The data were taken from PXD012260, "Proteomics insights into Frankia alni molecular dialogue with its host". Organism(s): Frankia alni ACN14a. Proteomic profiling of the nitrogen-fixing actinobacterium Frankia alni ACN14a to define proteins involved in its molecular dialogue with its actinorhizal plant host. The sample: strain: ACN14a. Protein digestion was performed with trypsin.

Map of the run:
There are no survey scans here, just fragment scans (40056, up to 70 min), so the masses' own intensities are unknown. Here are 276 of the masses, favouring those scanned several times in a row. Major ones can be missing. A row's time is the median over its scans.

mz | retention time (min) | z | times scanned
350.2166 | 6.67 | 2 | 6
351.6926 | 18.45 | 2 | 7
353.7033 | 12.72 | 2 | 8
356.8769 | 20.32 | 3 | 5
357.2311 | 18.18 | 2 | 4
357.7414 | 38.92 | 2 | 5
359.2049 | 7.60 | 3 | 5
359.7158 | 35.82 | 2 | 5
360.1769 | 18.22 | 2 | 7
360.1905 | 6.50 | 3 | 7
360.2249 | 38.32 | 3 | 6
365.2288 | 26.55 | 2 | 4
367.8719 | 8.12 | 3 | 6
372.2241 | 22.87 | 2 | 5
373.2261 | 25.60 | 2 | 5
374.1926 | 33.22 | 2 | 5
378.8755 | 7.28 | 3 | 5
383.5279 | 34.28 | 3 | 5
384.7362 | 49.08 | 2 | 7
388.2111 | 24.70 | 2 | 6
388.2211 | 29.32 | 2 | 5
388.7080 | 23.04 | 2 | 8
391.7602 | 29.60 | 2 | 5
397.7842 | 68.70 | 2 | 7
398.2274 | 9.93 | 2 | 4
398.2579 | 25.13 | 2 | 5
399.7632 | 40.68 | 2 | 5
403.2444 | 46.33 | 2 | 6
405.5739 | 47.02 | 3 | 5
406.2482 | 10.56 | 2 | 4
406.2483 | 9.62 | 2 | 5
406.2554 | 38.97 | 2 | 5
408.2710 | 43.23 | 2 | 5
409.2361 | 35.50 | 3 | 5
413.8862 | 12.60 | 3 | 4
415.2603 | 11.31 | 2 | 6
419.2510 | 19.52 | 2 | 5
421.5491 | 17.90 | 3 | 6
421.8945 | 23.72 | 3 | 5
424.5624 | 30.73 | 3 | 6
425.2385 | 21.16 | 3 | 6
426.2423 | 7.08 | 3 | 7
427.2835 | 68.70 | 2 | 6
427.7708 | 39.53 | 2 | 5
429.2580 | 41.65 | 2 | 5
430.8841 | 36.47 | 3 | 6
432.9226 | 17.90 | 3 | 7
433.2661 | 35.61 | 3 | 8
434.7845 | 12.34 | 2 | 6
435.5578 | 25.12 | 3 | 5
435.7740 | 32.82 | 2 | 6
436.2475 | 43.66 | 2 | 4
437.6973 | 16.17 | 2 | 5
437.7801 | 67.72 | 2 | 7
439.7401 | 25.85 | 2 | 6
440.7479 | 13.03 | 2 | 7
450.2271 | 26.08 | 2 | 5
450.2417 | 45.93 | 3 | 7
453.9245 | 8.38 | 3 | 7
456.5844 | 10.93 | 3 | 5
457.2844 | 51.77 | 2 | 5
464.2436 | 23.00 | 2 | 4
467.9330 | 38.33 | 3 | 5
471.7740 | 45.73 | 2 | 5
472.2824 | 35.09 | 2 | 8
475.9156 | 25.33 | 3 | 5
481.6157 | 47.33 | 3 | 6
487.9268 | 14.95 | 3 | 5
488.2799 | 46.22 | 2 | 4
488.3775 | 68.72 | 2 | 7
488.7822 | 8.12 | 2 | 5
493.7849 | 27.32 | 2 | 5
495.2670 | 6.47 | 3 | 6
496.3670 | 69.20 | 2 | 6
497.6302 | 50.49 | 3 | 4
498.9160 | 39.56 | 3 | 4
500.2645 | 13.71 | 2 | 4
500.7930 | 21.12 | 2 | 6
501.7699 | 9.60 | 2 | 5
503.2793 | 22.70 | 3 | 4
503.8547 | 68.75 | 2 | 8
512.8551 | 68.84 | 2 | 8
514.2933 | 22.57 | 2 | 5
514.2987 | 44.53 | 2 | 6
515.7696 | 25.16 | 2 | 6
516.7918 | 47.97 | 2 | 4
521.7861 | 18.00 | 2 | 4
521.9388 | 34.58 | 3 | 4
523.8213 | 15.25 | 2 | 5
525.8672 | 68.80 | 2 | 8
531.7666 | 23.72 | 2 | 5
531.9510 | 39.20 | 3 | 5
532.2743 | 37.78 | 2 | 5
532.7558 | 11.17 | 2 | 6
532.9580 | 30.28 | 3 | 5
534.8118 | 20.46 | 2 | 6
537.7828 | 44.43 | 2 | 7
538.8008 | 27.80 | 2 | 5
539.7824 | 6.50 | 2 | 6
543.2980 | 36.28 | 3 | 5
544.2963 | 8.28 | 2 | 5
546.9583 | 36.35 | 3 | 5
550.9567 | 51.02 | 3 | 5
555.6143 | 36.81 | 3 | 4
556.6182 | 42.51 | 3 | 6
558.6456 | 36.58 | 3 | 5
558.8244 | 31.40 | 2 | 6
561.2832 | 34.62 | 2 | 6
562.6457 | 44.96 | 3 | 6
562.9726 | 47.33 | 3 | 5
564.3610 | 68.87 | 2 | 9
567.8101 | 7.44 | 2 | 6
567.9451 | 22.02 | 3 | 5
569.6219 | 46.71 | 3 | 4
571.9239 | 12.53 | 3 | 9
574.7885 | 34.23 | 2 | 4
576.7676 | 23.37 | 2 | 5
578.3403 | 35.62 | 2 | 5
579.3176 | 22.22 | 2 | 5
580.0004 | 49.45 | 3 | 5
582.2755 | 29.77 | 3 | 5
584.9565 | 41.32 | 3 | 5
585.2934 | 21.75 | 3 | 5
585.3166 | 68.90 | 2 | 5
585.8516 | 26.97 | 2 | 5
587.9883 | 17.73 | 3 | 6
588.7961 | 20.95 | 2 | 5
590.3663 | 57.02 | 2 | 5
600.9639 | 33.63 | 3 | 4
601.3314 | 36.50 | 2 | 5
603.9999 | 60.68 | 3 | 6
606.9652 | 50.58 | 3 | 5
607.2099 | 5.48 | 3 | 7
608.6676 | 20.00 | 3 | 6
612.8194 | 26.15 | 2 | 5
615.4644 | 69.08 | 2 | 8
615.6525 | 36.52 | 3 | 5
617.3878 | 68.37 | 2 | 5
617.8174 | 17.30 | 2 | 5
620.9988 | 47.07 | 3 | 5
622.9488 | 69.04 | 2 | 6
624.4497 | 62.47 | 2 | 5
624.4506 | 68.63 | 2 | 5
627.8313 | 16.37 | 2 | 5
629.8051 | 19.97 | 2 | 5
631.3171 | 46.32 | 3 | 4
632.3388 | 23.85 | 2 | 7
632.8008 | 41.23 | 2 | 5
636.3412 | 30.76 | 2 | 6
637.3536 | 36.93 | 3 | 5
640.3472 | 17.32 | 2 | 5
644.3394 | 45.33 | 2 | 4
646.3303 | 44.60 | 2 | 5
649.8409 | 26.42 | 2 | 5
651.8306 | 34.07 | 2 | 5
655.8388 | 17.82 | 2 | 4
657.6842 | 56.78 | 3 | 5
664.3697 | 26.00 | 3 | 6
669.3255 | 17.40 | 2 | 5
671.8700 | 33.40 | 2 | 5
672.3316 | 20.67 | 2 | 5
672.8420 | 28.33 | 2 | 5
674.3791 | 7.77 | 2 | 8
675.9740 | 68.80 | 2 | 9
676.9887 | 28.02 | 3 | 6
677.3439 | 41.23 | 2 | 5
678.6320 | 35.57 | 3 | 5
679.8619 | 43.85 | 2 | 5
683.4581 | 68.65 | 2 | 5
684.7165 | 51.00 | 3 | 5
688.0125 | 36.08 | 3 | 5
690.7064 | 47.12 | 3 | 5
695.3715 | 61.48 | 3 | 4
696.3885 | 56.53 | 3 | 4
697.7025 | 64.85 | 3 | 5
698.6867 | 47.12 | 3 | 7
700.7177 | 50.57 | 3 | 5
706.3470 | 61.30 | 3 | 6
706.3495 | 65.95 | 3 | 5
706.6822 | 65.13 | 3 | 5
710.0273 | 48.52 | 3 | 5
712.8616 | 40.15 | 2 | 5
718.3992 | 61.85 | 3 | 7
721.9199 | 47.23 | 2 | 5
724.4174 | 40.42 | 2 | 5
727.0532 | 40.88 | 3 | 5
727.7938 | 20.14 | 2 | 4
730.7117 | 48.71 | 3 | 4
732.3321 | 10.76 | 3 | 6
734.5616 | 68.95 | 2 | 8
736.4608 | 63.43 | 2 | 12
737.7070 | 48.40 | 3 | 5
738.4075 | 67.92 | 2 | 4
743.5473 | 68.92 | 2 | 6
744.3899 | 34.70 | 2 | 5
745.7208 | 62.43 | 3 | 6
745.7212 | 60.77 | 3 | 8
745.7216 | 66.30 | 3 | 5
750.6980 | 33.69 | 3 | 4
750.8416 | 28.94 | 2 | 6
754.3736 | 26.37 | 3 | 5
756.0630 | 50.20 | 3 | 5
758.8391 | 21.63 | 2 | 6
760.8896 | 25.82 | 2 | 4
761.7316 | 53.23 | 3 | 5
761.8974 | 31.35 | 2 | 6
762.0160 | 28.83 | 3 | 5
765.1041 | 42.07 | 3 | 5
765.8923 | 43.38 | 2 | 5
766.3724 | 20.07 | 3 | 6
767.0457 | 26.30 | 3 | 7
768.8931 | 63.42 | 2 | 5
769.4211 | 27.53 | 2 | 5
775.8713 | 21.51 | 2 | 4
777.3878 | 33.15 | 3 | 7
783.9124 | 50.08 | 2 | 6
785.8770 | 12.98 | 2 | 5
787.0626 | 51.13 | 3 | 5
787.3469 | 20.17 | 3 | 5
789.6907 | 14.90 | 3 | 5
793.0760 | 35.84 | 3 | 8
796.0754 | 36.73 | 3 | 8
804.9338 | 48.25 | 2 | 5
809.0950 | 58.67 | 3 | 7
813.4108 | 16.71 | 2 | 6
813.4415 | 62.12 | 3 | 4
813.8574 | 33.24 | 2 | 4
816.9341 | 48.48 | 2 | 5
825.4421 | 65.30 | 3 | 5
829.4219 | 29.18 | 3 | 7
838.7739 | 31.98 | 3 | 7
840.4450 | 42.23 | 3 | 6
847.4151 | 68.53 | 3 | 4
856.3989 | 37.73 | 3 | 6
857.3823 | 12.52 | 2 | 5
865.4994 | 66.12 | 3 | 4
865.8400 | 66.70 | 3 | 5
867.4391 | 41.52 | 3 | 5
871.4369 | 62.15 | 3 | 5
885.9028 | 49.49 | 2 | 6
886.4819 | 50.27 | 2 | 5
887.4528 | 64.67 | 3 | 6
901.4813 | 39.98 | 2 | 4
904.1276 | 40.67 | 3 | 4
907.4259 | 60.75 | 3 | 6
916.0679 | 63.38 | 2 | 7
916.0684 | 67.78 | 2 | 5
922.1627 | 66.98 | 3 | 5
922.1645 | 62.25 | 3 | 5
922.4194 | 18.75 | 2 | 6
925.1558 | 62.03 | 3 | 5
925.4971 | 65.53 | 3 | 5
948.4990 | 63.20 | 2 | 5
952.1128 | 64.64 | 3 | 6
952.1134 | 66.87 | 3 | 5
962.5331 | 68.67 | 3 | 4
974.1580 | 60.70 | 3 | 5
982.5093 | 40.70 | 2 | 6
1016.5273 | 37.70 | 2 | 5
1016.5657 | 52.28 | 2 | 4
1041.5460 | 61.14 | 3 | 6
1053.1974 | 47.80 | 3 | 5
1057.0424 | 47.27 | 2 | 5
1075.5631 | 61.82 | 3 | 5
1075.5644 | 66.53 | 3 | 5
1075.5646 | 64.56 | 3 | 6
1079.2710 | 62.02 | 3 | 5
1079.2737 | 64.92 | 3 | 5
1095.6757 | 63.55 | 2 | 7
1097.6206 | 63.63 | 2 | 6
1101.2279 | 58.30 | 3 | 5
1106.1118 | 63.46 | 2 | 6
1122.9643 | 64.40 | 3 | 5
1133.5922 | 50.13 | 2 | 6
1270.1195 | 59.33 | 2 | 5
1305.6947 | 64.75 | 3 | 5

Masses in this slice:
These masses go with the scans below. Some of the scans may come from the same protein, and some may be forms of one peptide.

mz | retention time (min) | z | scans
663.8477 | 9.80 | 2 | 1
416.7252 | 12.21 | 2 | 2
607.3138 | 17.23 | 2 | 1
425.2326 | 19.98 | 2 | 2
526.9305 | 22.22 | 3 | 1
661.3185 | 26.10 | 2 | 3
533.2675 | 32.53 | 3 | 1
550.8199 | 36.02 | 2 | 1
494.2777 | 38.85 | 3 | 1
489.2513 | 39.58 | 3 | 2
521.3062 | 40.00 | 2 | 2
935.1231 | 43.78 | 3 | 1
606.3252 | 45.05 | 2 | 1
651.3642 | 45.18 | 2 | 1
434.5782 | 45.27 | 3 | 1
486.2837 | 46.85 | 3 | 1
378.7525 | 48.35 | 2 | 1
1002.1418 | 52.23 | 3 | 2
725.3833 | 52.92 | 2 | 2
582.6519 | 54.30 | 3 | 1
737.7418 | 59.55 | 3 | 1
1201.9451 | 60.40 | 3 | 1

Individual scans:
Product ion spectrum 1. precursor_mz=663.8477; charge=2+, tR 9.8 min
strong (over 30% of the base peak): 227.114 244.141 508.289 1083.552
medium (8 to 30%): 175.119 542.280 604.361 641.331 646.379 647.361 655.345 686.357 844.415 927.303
Peptide: SRPAASAPGAAGSAR
Confidence: highly likely
Explained peaks: {"y1": 175.119, "b2-NH3": 227.114, "b2": 244.141, "y13²⁺": 542.280, "b7": 641.331, "y8": 686.357, "y13": 1083.552}

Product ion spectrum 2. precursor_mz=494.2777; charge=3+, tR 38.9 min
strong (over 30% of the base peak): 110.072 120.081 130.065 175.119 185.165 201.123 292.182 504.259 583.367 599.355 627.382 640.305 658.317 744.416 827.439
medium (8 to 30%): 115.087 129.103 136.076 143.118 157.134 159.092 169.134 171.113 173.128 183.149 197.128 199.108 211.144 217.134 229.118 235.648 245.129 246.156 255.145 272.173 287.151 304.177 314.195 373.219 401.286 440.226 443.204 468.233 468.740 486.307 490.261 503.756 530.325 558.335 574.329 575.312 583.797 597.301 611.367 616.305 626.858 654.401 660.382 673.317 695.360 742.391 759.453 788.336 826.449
Peptide: FRPPLTDAPITPR
Confidence: highly likely
Explained peaks: {"imm. F": 120.081, "y1": 175.119, "y2-NH3": 255.145, "y2": 272.173, "b2-NH3": 287.151, "y5²⁺": 292.182, "b2": 304.177, "y3": 373.219, "y4": 486.307, "y5": 583.367, "b5": 611.367, "y6": 654.401, "b7": 827.439}

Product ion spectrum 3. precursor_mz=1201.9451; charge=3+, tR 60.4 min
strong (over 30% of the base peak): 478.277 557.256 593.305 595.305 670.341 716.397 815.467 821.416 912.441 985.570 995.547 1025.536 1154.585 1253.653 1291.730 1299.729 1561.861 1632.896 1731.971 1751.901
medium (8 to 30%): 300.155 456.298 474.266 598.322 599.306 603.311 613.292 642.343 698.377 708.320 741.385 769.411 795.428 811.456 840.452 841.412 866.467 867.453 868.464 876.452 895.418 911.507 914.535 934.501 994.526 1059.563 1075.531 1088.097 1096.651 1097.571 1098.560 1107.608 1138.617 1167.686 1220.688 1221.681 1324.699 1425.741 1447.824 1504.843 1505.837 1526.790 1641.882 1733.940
Peptide: no peptide assigned

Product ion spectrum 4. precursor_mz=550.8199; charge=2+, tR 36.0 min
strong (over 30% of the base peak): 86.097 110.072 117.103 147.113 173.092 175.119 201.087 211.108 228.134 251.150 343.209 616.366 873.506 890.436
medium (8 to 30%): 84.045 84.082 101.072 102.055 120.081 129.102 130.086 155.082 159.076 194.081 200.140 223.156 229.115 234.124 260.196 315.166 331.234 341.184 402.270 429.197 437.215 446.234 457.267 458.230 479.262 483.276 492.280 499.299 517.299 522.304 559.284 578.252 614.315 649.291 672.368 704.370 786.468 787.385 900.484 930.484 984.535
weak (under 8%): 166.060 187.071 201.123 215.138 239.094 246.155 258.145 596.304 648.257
Peptide: VQSGIVDAALK
Confidence: almost certain
Explained peaks: {"imm. Q-NH3": 84.045, "imm. K-NH3": 84.082, "imm. L/I": 86.097, "imm. Q": 101.072, "y1-H2O": 129.102, "y1-NH3": 130.086, "y1": 147.113, "a2": 200.140, "b2-NH3": 211.108, "b2": 228.134, "SGI internal": 258.145, "y2": 260.196, "b3": 315.166, "y3": 331.234, "y4": 402.270, "y10-H2O²⁺": 492.280, "y5": 517.299, "y6": 616.366, "y8": 786.468, "y9": 873.506, "y10-NH3": 984.535}

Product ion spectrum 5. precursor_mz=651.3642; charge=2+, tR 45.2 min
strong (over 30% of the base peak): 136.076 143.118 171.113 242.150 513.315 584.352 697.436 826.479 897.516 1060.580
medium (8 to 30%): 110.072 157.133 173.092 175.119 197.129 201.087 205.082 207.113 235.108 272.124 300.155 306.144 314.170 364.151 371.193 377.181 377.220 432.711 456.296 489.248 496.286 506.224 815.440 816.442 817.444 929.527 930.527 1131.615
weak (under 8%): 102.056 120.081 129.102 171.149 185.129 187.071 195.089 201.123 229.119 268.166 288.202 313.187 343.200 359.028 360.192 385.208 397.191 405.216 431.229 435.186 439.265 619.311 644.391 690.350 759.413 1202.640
Peptide: VAAYAELAGPALR
Confidence: almost certain
Explained peaks: {"imm. E": 102.056, "imm. Y": 136.076, "a2": 143.118, "LA-CO internal": 157.133, "b2": 171.113, "AE-CO internal": 173.092, "y1": 175.119, "LA internal": 185.129, "AE internal": 201.087, "AY-CO internal": 207.113, "AY internal": 235.108, "b3": 242.150, "y2": 288.202, "AAY internal": 306.144, "AEL internal": 314.170, "YAE internal": 364.151, "ELAG internal": 371.193, "AAYA internal": 377.181, "a4": 377.220, "AELA internal": 385.208, "b4": 405.216, "AYAE internal": 435.186, "y4-NH3": 439.265, "y4": 456.296, "y5-NH3": 496.286, "y5": 513.315, "y6": 584.352, "y7": 697.436, "y8": 826.479, "y9": 897.516, "y10": 1060.580, "y11": 1131.615}

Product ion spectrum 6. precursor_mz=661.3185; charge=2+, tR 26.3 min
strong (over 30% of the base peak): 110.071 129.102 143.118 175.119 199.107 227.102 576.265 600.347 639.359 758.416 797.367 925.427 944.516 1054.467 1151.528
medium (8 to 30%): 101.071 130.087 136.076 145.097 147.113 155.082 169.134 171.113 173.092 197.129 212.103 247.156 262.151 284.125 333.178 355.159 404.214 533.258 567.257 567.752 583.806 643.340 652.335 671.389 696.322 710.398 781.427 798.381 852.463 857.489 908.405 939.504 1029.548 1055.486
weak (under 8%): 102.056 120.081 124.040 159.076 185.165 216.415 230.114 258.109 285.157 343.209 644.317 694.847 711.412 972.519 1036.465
Peptide: GLPEQTYEAGEK
Confidence: almost certain
Explained peaks: {"imm. Q": 101.071, "imm. E": 102.056, "y1-H2O": 129.102, "y1-NH3": 130.087, "imm. Y": 136.076, "a2": 143.118, "y1": 147.113, "b2": 171.113, "EAG internal": 258.109, "y3": 333.178, "PEQ internal": 355.159, "y4": 404.214, "y5": 533.258, "y10-H2O²⁺": 567.257, "y10-NH3²⁺": 567.752, "y10²⁺": 576.265, "y6": 696.322, "y7": 797.367, "y8-NH3": 908.405, "y8": 925.427, "y9-H2O": 1036.465, "y9": 1054.467, "y10": 1151.528}
Probably co-isolated: DAPVSAAAPAAPAGR/2 at m/z 661.35, with y1 175.119, b3 284.125, y7 639.359, y8 710.398, y9 781.427, y10 852.463, y11 939.504

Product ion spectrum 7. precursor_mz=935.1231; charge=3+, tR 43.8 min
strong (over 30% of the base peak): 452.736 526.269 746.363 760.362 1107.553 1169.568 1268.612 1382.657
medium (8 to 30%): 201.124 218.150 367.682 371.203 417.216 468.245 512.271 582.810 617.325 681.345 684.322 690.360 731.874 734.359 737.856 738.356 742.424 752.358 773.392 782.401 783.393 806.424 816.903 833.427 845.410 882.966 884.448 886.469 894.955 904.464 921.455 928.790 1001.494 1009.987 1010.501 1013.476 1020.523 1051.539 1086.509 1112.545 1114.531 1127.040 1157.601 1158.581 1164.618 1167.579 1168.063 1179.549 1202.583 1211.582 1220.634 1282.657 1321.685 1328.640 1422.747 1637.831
Peptide: unidentified

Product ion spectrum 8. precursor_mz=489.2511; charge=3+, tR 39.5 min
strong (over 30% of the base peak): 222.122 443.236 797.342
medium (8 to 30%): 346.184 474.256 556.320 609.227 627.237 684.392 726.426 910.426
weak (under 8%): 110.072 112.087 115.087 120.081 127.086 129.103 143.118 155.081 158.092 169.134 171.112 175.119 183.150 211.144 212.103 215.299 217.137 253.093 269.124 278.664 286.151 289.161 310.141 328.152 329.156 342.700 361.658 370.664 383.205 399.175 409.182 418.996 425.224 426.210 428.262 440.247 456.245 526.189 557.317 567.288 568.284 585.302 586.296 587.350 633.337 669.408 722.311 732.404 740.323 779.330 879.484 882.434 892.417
Peptide: HDSADTLGLLPGGGR
Confidence: almost certain
Explained peaks: {"imm. H": 110.072, "imm. R-NH3": 112.087, "PG-CO internal": 127.086, "LG-CO internal": 143.118, "PG internal": 155.081, "y1-NH3": 158.092, "LG internal": 171.112, "y1": 175.119, "LP-CO internal": 183.150, "LP internal": 211.144, "PGG internal": 212.103, "y5²⁺": 222.122, "b2": 253.093, "PGGG internal": 269.124, "y6²⁺": 278.664, "y3": 289.161, "y4-NH3": 329.156, "y4": 346.184, "b7-H2O²⁺": 361.658, "b7²⁺": 370.664, "b8²⁺": 399.175, "y5-NH3": 426.210, "y5": 443.236, "b5": 526.189, "y6": 556.320, "b6-H2O": 609.227, "b6": 627.237, "y7": 669.408, "b7-H2O": 722.311, "y8": 726.426, "b7": 740.323, "b8-H2O": 779.330, "b8": 797.342, "a9": 882.434, "b9-H2O": 892.417, "b9": 910.426}

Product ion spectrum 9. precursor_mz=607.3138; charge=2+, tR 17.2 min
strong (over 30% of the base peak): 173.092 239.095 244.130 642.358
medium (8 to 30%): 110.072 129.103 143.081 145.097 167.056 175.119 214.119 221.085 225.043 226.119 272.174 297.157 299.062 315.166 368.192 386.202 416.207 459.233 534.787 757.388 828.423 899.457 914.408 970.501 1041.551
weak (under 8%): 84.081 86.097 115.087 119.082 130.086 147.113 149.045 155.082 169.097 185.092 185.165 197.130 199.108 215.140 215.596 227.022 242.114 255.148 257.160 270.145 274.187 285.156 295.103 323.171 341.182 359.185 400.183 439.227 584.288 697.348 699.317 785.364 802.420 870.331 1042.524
Peptide: TAAAAADPTATPR
Confidence: almost certain
Explained peaks: {"AA-CO internal": 115.087, "AA internal": 143.081, "a2": 145.097, "b2-H2O": 155.082, "b2": 173.092, "y1": 175.119, "PT internal": 199.108, "AAA internal": 214.119, "b3-H2O": 226.119, "b3": 244.130, "y2-NH3": 255.148, "PTA internal": 270.145, "y2": 272.174, "AAAA internal": 285.156, "b4-H2O": 297.157, "b4": 315.166, "b5-H2O": 368.192, "b5": 386.202, "b6-H2O": 439.227, "y6": 642.358, "y7": 757.388, "y8": 828.423, "y9": 899.457, "y10": 970.501, "y11": 1041.551}

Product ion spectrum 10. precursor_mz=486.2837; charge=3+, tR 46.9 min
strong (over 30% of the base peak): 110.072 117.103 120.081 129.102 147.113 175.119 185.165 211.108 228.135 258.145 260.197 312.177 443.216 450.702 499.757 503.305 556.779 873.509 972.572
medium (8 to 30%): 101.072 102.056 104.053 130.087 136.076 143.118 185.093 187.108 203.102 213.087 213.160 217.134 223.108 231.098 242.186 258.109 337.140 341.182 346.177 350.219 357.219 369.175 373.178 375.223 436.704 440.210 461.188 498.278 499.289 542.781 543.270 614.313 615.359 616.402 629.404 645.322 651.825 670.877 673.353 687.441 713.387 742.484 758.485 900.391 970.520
Compared with scan 4, the neutral mass is about 356.20 Da heavier. Shared peaks include scan 4's b2, y1 and y2. Moved by the same mass: that scan's y3 to 687.441 (y6 here), y4 to 758.485 (y7 here), y5 to 873.509 (y8 here), y6 to 972.572 (y9 here).
Peptide: VQSGIVDAALKDLK
Confidence: almost certain
Explained peaks: {"imm. Q": 101.072, "y1-H2O": 129.102, "y1-NH3": 130.087, "y1": 147.113, "b2-NH3": 211.108, "b2": 228.135, "y2-H2O": 242.186, "DAA internal": 258.109, "SGI internal": 258.145, "y2": 260.197, "y3": 375.223, "y12²⁺": 615.359, "y5": 616.402, "y13-NH3²⁺": 670.877, "y6": 687.441, "y7": 758.485, "y8": 873.509, "y9": 972.572}

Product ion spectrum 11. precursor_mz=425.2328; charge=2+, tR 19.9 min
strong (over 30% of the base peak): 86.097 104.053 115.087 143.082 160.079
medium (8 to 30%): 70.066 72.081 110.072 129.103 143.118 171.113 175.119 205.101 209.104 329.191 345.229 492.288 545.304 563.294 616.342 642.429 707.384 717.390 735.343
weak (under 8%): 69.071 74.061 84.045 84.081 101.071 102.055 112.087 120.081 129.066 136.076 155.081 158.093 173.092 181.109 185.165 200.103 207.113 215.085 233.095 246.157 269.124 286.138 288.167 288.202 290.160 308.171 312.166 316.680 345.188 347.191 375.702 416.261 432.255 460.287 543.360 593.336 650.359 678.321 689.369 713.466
Peptide: AAGGTFVAR
Confidence: almost certain
Explained peaks: {"imm. V": 72.081, "imm. T": 74.061, "imm. R-NH3": 112.087, "a2": 115.087, "imm. F": 120.081, "b2": 143.082, "y1-NH3": 158.093, "y1": 175.119, "b3": 200.103, "y2": 246.157, "y5-H2O²⁺": 288.167, "y6-H2O²⁺": 316.680, "y7-H2O²⁺": 345.188, "y3": 345.229, "y4": 492.288, "y5": 593.336, "y6": 650.359, "y7-H2O": 689.369, "y7": 707.384}
Probably co-isolated: IGDAYGPR/2 at m/z 424.72, with b2 171.113, b3 286.138, y3 329.191, y5 563.294, y6 678.321, y7 735.343

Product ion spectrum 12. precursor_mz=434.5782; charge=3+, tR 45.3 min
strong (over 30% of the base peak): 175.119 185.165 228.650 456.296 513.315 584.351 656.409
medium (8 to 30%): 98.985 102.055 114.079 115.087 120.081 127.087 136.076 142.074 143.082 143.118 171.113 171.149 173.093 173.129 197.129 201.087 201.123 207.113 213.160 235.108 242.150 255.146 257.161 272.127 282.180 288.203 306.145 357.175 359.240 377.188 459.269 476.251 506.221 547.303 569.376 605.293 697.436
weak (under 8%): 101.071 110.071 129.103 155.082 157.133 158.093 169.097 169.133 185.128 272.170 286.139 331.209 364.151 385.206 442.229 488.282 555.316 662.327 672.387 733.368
Same neutral mass as scan 5, in a different charge state and at about the same time. The peaks in common include scan 5's b2, b3, y1, y2, y4, y5, y6 and y7.
Peptide: VAAYAELAGPALR
Confidence: almost certain
Explained peaks: {"imm. E": 102.055, "AA-CO internal": 115.087, "GP-CO internal": 127.087, "imm. Y": 136.076, "AA internal": 143.082, "a2": 143.118, "GP internal": 155.082, "LA-CO internal": 157.133, "y1-NH3": 158.093, "PA internal": 169.097, "b2": 171.113, "AE-CO internal": 173.093, "y1": 175.119, "LA internal": 185.128, "AE internal": 201.087, "AY-CO internal": 207.113, "y4²⁺": 228.650, "AY internal": 235.108, "b3": 242.150, "y5²⁺": 257.161, "PAL internal": 282.180, "y2": 288.203, "AAY internal": 306.145, "y3": 359.240, "YAE internal": 364.151, "AELA internal": 385.206, "y4": 456.296, "b5": 476.251, "y5": 513.315, "y6": 584.351, "b6": 605.293, "y7": 697.436}

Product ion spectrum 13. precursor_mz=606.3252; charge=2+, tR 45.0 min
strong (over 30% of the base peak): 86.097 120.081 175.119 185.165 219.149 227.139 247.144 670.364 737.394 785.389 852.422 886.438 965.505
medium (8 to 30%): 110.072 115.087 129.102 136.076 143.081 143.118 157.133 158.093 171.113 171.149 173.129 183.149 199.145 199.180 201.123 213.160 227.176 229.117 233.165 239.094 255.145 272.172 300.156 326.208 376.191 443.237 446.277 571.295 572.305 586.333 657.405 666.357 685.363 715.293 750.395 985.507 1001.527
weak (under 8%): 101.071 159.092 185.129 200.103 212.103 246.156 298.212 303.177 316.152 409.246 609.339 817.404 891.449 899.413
Peptide: VFLDAGYTVAR
Confidence: almost certain
Explained peaks: {"imm. L/I": 86.097, "imm. F": 120.081, "imm. Y": 136.076, "VA-CO internal": 143.118, "y1-NH3": 158.093, "VA internal": 171.113, "TV-CO internal": 173.129, "y1": 175.119, "TV internal": 201.123, "a2": 219.149, "LD internal": 229.117, "y2": 246.156, "b2": 247.144, "LDA internal": 300.156, "y4": 446.277, "y5": 609.339, "y6": 666.357, "y7": 737.394, "y8": 852.422, "y9": 965.505}

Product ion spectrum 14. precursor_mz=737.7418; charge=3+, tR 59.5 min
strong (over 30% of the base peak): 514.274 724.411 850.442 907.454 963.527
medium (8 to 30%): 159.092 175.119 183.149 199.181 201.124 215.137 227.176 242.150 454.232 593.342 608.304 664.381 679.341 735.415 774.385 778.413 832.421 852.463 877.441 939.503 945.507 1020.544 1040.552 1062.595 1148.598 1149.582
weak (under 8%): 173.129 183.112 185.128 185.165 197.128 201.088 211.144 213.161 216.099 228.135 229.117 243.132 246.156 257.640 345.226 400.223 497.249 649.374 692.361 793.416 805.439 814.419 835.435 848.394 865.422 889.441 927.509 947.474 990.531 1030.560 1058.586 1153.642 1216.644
Peptide: ISQAFDVALLLTSQPLPAGNR
Confidence: almost certain
Explained peaks: {"a2": 173.129, "y1": 175.119, "b2-H2O": 183.112, "b2": 201.124, "y5²⁺": 257.640, "b4": 400.223, "y5-NH3": 497.249, "y5": 514.274, "y7": 724.411, "b8": 832.421, "y8": 852.463, "y9": 939.503, "b9": 945.507, "y10": 1040.552, "b10": 1058.586, "y11": 1153.642}
Probably co-isolated: EVHELAVELQVLDAAGFLTR/3 at m/z 737.40, with b2 229.117, y5 593.342, b5 608.304, y6 664.381, b6 679.341, y7 735.415, b7 778.413, y8 850.442, b8 907.454, y9 963.527, b9 1020.544, y10 1062.595, b10 1148.598

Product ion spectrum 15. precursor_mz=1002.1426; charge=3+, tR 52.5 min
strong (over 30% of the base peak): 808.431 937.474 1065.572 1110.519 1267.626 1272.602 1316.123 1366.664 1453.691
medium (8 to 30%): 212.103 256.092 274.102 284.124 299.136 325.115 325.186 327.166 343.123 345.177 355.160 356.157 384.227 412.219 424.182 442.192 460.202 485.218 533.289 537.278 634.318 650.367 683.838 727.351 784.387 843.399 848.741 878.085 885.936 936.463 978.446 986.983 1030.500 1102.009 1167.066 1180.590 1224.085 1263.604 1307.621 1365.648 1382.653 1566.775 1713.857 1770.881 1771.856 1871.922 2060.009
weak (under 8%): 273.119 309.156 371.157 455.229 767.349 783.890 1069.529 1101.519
Peptide: SNATVVNDQGVVAGGGPDPAYGYHGFIWR
Confidence: about even
Explained peaks: {"b3-NH3": 256.092, "b3": 273.119, "b4-H2O": 356.157, "b5-H2O": 455.229, "y11²⁺": 683.838, "y25-NH3²⁺": 1307.621, "y25²⁺": 1316.123, "y11": 1366.664}

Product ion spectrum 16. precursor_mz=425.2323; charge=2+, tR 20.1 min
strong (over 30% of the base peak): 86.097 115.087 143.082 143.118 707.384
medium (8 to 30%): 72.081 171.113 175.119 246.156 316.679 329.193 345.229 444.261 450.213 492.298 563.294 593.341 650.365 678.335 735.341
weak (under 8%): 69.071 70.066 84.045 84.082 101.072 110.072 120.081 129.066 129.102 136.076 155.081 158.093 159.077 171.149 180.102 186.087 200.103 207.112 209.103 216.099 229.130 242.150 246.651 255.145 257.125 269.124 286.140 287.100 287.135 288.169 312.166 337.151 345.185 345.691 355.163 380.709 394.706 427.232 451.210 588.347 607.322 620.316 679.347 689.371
The same precursor as scan 11 and at about the same time. Recurring here: that scan's b3, y1, y2, y3, y4, y5, y6 and y7.
Peptide: AAGGTFVAR
Confidence: almost certain
Explained peaks: {"imm. V": 72.081, "AG-CO internal": 101.072, "a2": 115.087, "imm. F": 120.081, "AG internal": 129.066, "b2": 143.082, "y1-NH3": 158.093, "GT internal": 159.077, "y1": 175.119, "AGG internal": 186.087, "b3": 200.103, "GGT internal": 216.099, "y2-NH3": 229.130, "y2": 246.156, "y4²⁺": 246.651, "b4": 257.125, "AGGT internal": 287.135, "y5-H2O²⁺": 288.169, "y6-H2O²⁺": 316.679, "y3": 345.229, "y8-H2O²⁺": 380.709, "y4": 492.298, "y5": 593.341, "y6": 650.365, "y7-H2O": 689.371, "y7": 707.384}
Probably co-isolated: IGDAYGPR/2 at m/z 424.72, with b2 171.113, b3 286.140, y3 329.193, y5 563.294, y7 735.341

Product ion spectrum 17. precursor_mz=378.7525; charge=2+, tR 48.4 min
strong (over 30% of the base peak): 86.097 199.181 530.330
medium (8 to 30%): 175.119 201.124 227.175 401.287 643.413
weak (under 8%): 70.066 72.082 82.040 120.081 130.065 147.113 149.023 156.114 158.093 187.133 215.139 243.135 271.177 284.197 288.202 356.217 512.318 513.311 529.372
Peptide: INAIVVK
Confidence: about even
Explained peaks: {"imm. V": 72.082, "imm. L/I": 86.097, "y1": 147.113, "a3": 271.177, "AIV internal": 284.197, "y5": 529.372, "y6": 643.413}

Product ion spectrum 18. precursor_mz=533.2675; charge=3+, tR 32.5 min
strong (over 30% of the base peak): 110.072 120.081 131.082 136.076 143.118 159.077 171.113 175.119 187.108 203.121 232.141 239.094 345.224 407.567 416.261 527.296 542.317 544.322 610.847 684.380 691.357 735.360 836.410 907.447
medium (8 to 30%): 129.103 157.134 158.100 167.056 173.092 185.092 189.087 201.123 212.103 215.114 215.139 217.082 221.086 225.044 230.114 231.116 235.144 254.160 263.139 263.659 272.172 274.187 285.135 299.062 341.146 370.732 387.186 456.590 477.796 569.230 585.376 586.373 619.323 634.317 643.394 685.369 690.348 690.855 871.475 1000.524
Peptide: GLDTPNEGGNVQAIGR
Confidence: almost certain
Explained peaks: {"a2": 143.118, "b2": 171.113, "y1": 175.119, "y2-NH3": 215.114, "y2": 232.141, "PNE internal": 341.146, "y3": 345.224, "b4": 387.186, "y4": 416.261, "y5-NH3": 527.296, "y5": 544.322, "PNEGGN internal": 569.230, "y6": 643.394, "y9": 871.475, "y10": 1000.524}

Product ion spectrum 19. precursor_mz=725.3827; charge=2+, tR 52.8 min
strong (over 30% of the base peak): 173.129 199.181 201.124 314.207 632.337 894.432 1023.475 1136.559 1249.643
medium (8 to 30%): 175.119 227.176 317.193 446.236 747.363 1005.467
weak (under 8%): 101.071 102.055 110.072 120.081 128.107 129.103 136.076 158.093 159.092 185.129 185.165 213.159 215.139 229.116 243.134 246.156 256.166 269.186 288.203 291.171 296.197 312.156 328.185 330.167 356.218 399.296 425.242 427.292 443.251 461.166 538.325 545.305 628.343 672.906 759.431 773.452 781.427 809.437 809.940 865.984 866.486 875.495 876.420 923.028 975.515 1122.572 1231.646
Peptide: TVLIEFDSVEAAR
Confidence: almost certain
Explained peaks: {"imm. E": 102.055, "imm. F": 120.081, "y1-NH3": 158.093, "a2": 173.129, "y1": 175.119, "VL-CO internal": 185.165, "LI-CO internal": 199.181, "b2": 201.124, "VL internal": 213.159, "IE-CO internal": 215.139, "LI internal": 227.176, "VE internal": 229.116, "IE internal": 243.134, "y2": 246.156, "b3-H2O": 296.197, "b3": 314.207, "y3": 317.193, "LIE internal": 356.218, "a4": 399.296, "b4": 427.292, "y4": 446.236, "b5-H2O": 538.325, "y5": 545.305, "y6": 632.337, "y7": 747.363, "y8-H2O": 876.420, "y8": 894.432, "y9-H2O": 1005.467, "y9": 1023.475, "y10": 1136.559, "y11": 1249.643}

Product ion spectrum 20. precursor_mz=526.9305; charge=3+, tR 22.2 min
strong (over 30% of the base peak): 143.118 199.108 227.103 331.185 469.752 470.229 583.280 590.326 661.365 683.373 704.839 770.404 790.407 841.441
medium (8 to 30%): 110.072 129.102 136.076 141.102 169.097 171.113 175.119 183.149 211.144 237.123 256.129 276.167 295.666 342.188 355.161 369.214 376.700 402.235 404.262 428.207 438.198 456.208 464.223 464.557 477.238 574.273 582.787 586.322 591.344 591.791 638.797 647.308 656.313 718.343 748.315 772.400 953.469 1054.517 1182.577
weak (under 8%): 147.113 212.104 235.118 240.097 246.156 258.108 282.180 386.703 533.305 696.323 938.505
Relative to scan 6, the neutral mass is about 257.15 Da heavier. Recurring here: scan 6's b2. Moved by the same mass: that scan's y1 to 404.262 (y3 here), y3 to 590.326 (y5 here), y4 to 661.365 (y6 here), y5 to 790.407 (y7 here), y6 to 953.469 (y8 here).
Peptide: GLPEQTYEAGEKTR
Confidence: almost certain
Explained peaks: {"imm. Y": 136.076, "a2": 143.118, "b2": 171.113, "y1": 175.119, "PE-CO internal": 199.108, "PE internal": 227.103, "EQ-H2O internal": 240.097, "EQ internal": 258.108, "y2": 276.167, "y5²⁺": 295.666, "y6²⁺": 331.185, "PEQ internal": 355.161, "y7-H2O²⁺": 386.703, "y3": 404.262, "PEQT internal": 456.208, "y12³⁺": 470.229, "y8²⁺": 477.238, "y4": 533.305, "y10-H2O²⁺": 582.787, "y10-NH3²⁺": 583.280, "y5": 590.326, "y10²⁺": 591.791, "y11-H2O²⁺": 647.308, "y11²⁺": 656.313, "y6": 661.365, "y12-NH3²⁺": 696.323, "y12²⁺": 704.839, "PEQTYE internal": 748.315, "y7-H2O": 772.400, "y7": 790.407, "y8": 953.469, "y9": 1054.517, "y10": 1182.577}
Probably co-isolated: LPASPPSPSAK/2 at m/z 526.29, with y1 147.113, b2 211.144, b3 282.180, b4 369.214, y4 402.235, y6 586.322, y7 683.373, y8 770.404, y9 841.441

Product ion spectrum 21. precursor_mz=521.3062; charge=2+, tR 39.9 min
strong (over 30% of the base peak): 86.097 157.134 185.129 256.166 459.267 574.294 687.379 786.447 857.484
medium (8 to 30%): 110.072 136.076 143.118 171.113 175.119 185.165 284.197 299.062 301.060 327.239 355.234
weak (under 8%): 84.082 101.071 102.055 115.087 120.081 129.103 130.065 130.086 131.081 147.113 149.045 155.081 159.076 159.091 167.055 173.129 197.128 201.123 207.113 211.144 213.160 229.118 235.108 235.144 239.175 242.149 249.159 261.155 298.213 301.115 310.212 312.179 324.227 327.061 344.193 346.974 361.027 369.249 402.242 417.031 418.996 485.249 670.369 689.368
Peptide: ALAVLDGGAVR
Confidence: almost certain
Explained peaks: {"imm. L/I": 86.097, "AV-CO internal": 143.118, "a2": 157.134, "AV internal": 171.113, "y1": 175.119, "b2": 185.129, "VL-CO internal": 185.165, "LD-CO internal": 201.123, "VL internal": 213.160, "LD internal": 229.118, "b3": 256.166, "LAV internal": 284.197, "DGGA internal": 301.115, "a4": 327.239, "y7²⁺": 344.193, "b4": 355.234, "y4": 402.242, "y5": 459.267, "y6": 574.294, "y7": 687.379, "y8": 786.447, "y9": 857.484}

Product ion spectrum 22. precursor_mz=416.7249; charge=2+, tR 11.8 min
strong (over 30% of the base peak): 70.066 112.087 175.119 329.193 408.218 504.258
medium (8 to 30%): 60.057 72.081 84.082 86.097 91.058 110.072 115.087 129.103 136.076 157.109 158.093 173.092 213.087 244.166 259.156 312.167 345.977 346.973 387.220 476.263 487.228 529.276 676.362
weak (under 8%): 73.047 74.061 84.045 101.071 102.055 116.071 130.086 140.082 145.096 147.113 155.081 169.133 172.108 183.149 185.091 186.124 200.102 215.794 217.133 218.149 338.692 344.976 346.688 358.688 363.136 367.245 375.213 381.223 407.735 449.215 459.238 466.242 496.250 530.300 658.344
Peptide: RFAEPGR
Confidence: highly likely
Explained peaks: {"imm. P": 70.066, "imm. E-H2O": 84.045, "imm. E": 102.055, "imm. R-NH3": 112.087, "PG internal": 155.081, "y1-H2O": 157.109, "y1-NH3": 158.093, "y1": 175.119, "y3-NH3": 312.167, "y3": 329.193, "b3": 375.213, "precursor-NH3²⁺": 408.218, "a4": 476.263, "b4-NH3": 487.228, "b4": 504.258, "y5": 529.276, "b6": 658.344}

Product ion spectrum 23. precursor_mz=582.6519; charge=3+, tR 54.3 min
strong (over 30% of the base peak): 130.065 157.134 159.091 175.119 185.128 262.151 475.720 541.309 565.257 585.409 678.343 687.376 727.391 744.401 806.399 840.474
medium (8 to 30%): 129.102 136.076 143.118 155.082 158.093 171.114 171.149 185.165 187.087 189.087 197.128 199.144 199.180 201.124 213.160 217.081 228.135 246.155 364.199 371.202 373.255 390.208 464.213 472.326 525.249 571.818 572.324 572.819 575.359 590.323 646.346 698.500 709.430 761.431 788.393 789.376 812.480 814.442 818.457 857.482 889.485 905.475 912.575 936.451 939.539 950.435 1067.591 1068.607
Peptide: RVDGIWLVQLTSDSR with an M+1 precursor
Confidence: almost certain
Explained peaks: {"GI-CO internal": 143.118, "y1-NH3": 158.093, "imm. W": 159.091, "GI internal": 171.114, "y1": 175.119, "LV-CO internal": 185.165, "TS internal": 189.087, "LV internal": 213.160, "VQ internal": 228.135, "y2": 262.151, "b6²⁺": 364.199, "b3": 371.202, "y4": 464.213, "b5": 541.309, "y5": 565.257, "y6": 678.343, "b6": 727.391, "y7-H2O": 788.393, "y7-NH3": 789.376, "y7": 806.399, "a7": 812.480, "b7": 840.474, "y8": 905.475, "b8": 939.539, "b9": 1067.591}

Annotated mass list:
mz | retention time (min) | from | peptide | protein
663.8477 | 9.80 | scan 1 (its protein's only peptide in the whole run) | SRPAASAPGAAGSAR | DNA-binding protein (Q0RE00) (rests on one peptide)
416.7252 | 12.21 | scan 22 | RFAEPGR | nuoJ
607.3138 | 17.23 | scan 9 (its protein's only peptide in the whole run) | TAAAAADPTATPR | Uncharacterized protein (Q0RU96) (rests on one peptide)
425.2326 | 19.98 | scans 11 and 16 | AAGGTFVAR | DUF1330 domain-containing protein (Q0RQX9)
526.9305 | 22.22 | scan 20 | GLPEQTYEAGEKTR | DUF1330 domain-containing protein (Q0RQX9)
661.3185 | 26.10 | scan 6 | GLPEQTYEAGEK | DUF1330 domain-containing protein (Q0RQX9)
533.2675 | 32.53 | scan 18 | GLDTPNEGGNVQAIGR | nuoJ
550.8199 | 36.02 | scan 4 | VQSGIVDAALK | Coenzyme Q-binding protein COQ10 START domain-containing protein (Q0RFK7)
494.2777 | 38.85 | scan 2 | FRPPLTDAPITPR | Oxidoreductase Bacterial luciferase family protein (Q0RK06)
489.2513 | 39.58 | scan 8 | HDSADTLGLLPGGGR | nuoJ
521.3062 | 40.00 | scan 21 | ALAVLDGGAVR | DUF1330 domain-containing protein (Q0RQX9)
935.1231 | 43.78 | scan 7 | not assigned | -
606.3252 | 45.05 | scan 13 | VFLDAGYTVAR | Acyl-CoA synthetase (NDP forming) (Q0RDZ0)
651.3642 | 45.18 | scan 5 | VAAYAELAGPALR | DUF1330 domain-containing protein (Q0RQX9)
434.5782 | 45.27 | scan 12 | VAAYAELAGPALR | DUF1330 domain-containing protein (Q0RQX9)
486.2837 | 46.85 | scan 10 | VQSGIVDAALKDLK | Coenzyme Q-binding protein COQ10 START domain-containing protein (Q0RFK7)
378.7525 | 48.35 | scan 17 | INAIVVK (only a guess) | Coenzyme Q-binding protein COQ10 START domain-containing protein (Q0RFK7), if the peptide is right
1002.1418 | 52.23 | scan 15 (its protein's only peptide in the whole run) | SNATVVNDQGVVAGGGPDPAYGYHGFIWR (uncertain) | Extracellular repeat, HAF family (Q0RJJ6), if the peptide is right (rests on one peptide)
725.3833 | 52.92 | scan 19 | TVLIEFDSVEAAR | DUF1330 domain-containing protein (Q0RQX9)
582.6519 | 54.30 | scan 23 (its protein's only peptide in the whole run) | RVDGIWLVQLTSDSR with an M+1 precursor | DNA-binding protein (Q0RE00) (rests on one peptide)
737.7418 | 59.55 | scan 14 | ISQAFDVALLLTSQPLPAGNR | Acyl-CoA synthetase (NDP forming) (Q0RDZ0)
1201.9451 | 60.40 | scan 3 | not assigned | -

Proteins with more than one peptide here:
- Scans 1 and 23: 2 peptides of DNA-binding protein (FRAAL5683, Q0RE00). These scans cover residues 145-159 and 446-460 of its 641 residues.
- Scans 4 and 10: 2 peptides of Coenzyme Q-binding protein COQ10 START domain-containing protein (FRAAL5096, Q0RFK7). These scans cover residues 126-139 of its 144 residues. Scan 17 may belong here too.
- Scans 5, 6, 11, 12, 16, 19, 20 and 21: 6 peptides of DUF1330 domain-containing protein (FRAAL1385, Q0RQX9). These scans cover residues 18-66 and 77-87 of its 95 residues.
- Scans 8, 18 and 22: 3 peptides of NADH-quinone oxidoreductase subunit J (nuoJ, Q0RRV9). These scans cover residues 138-153, 199-205 and 219-233 of its 358 residues.
- Scans 13 and 14: 2 peptides of Acyl-CoA synthetase (NDP forming) (FRAAL5694, Q0RDZ0). These scans cover residues 162-172 and 463-483 of its 881 residues.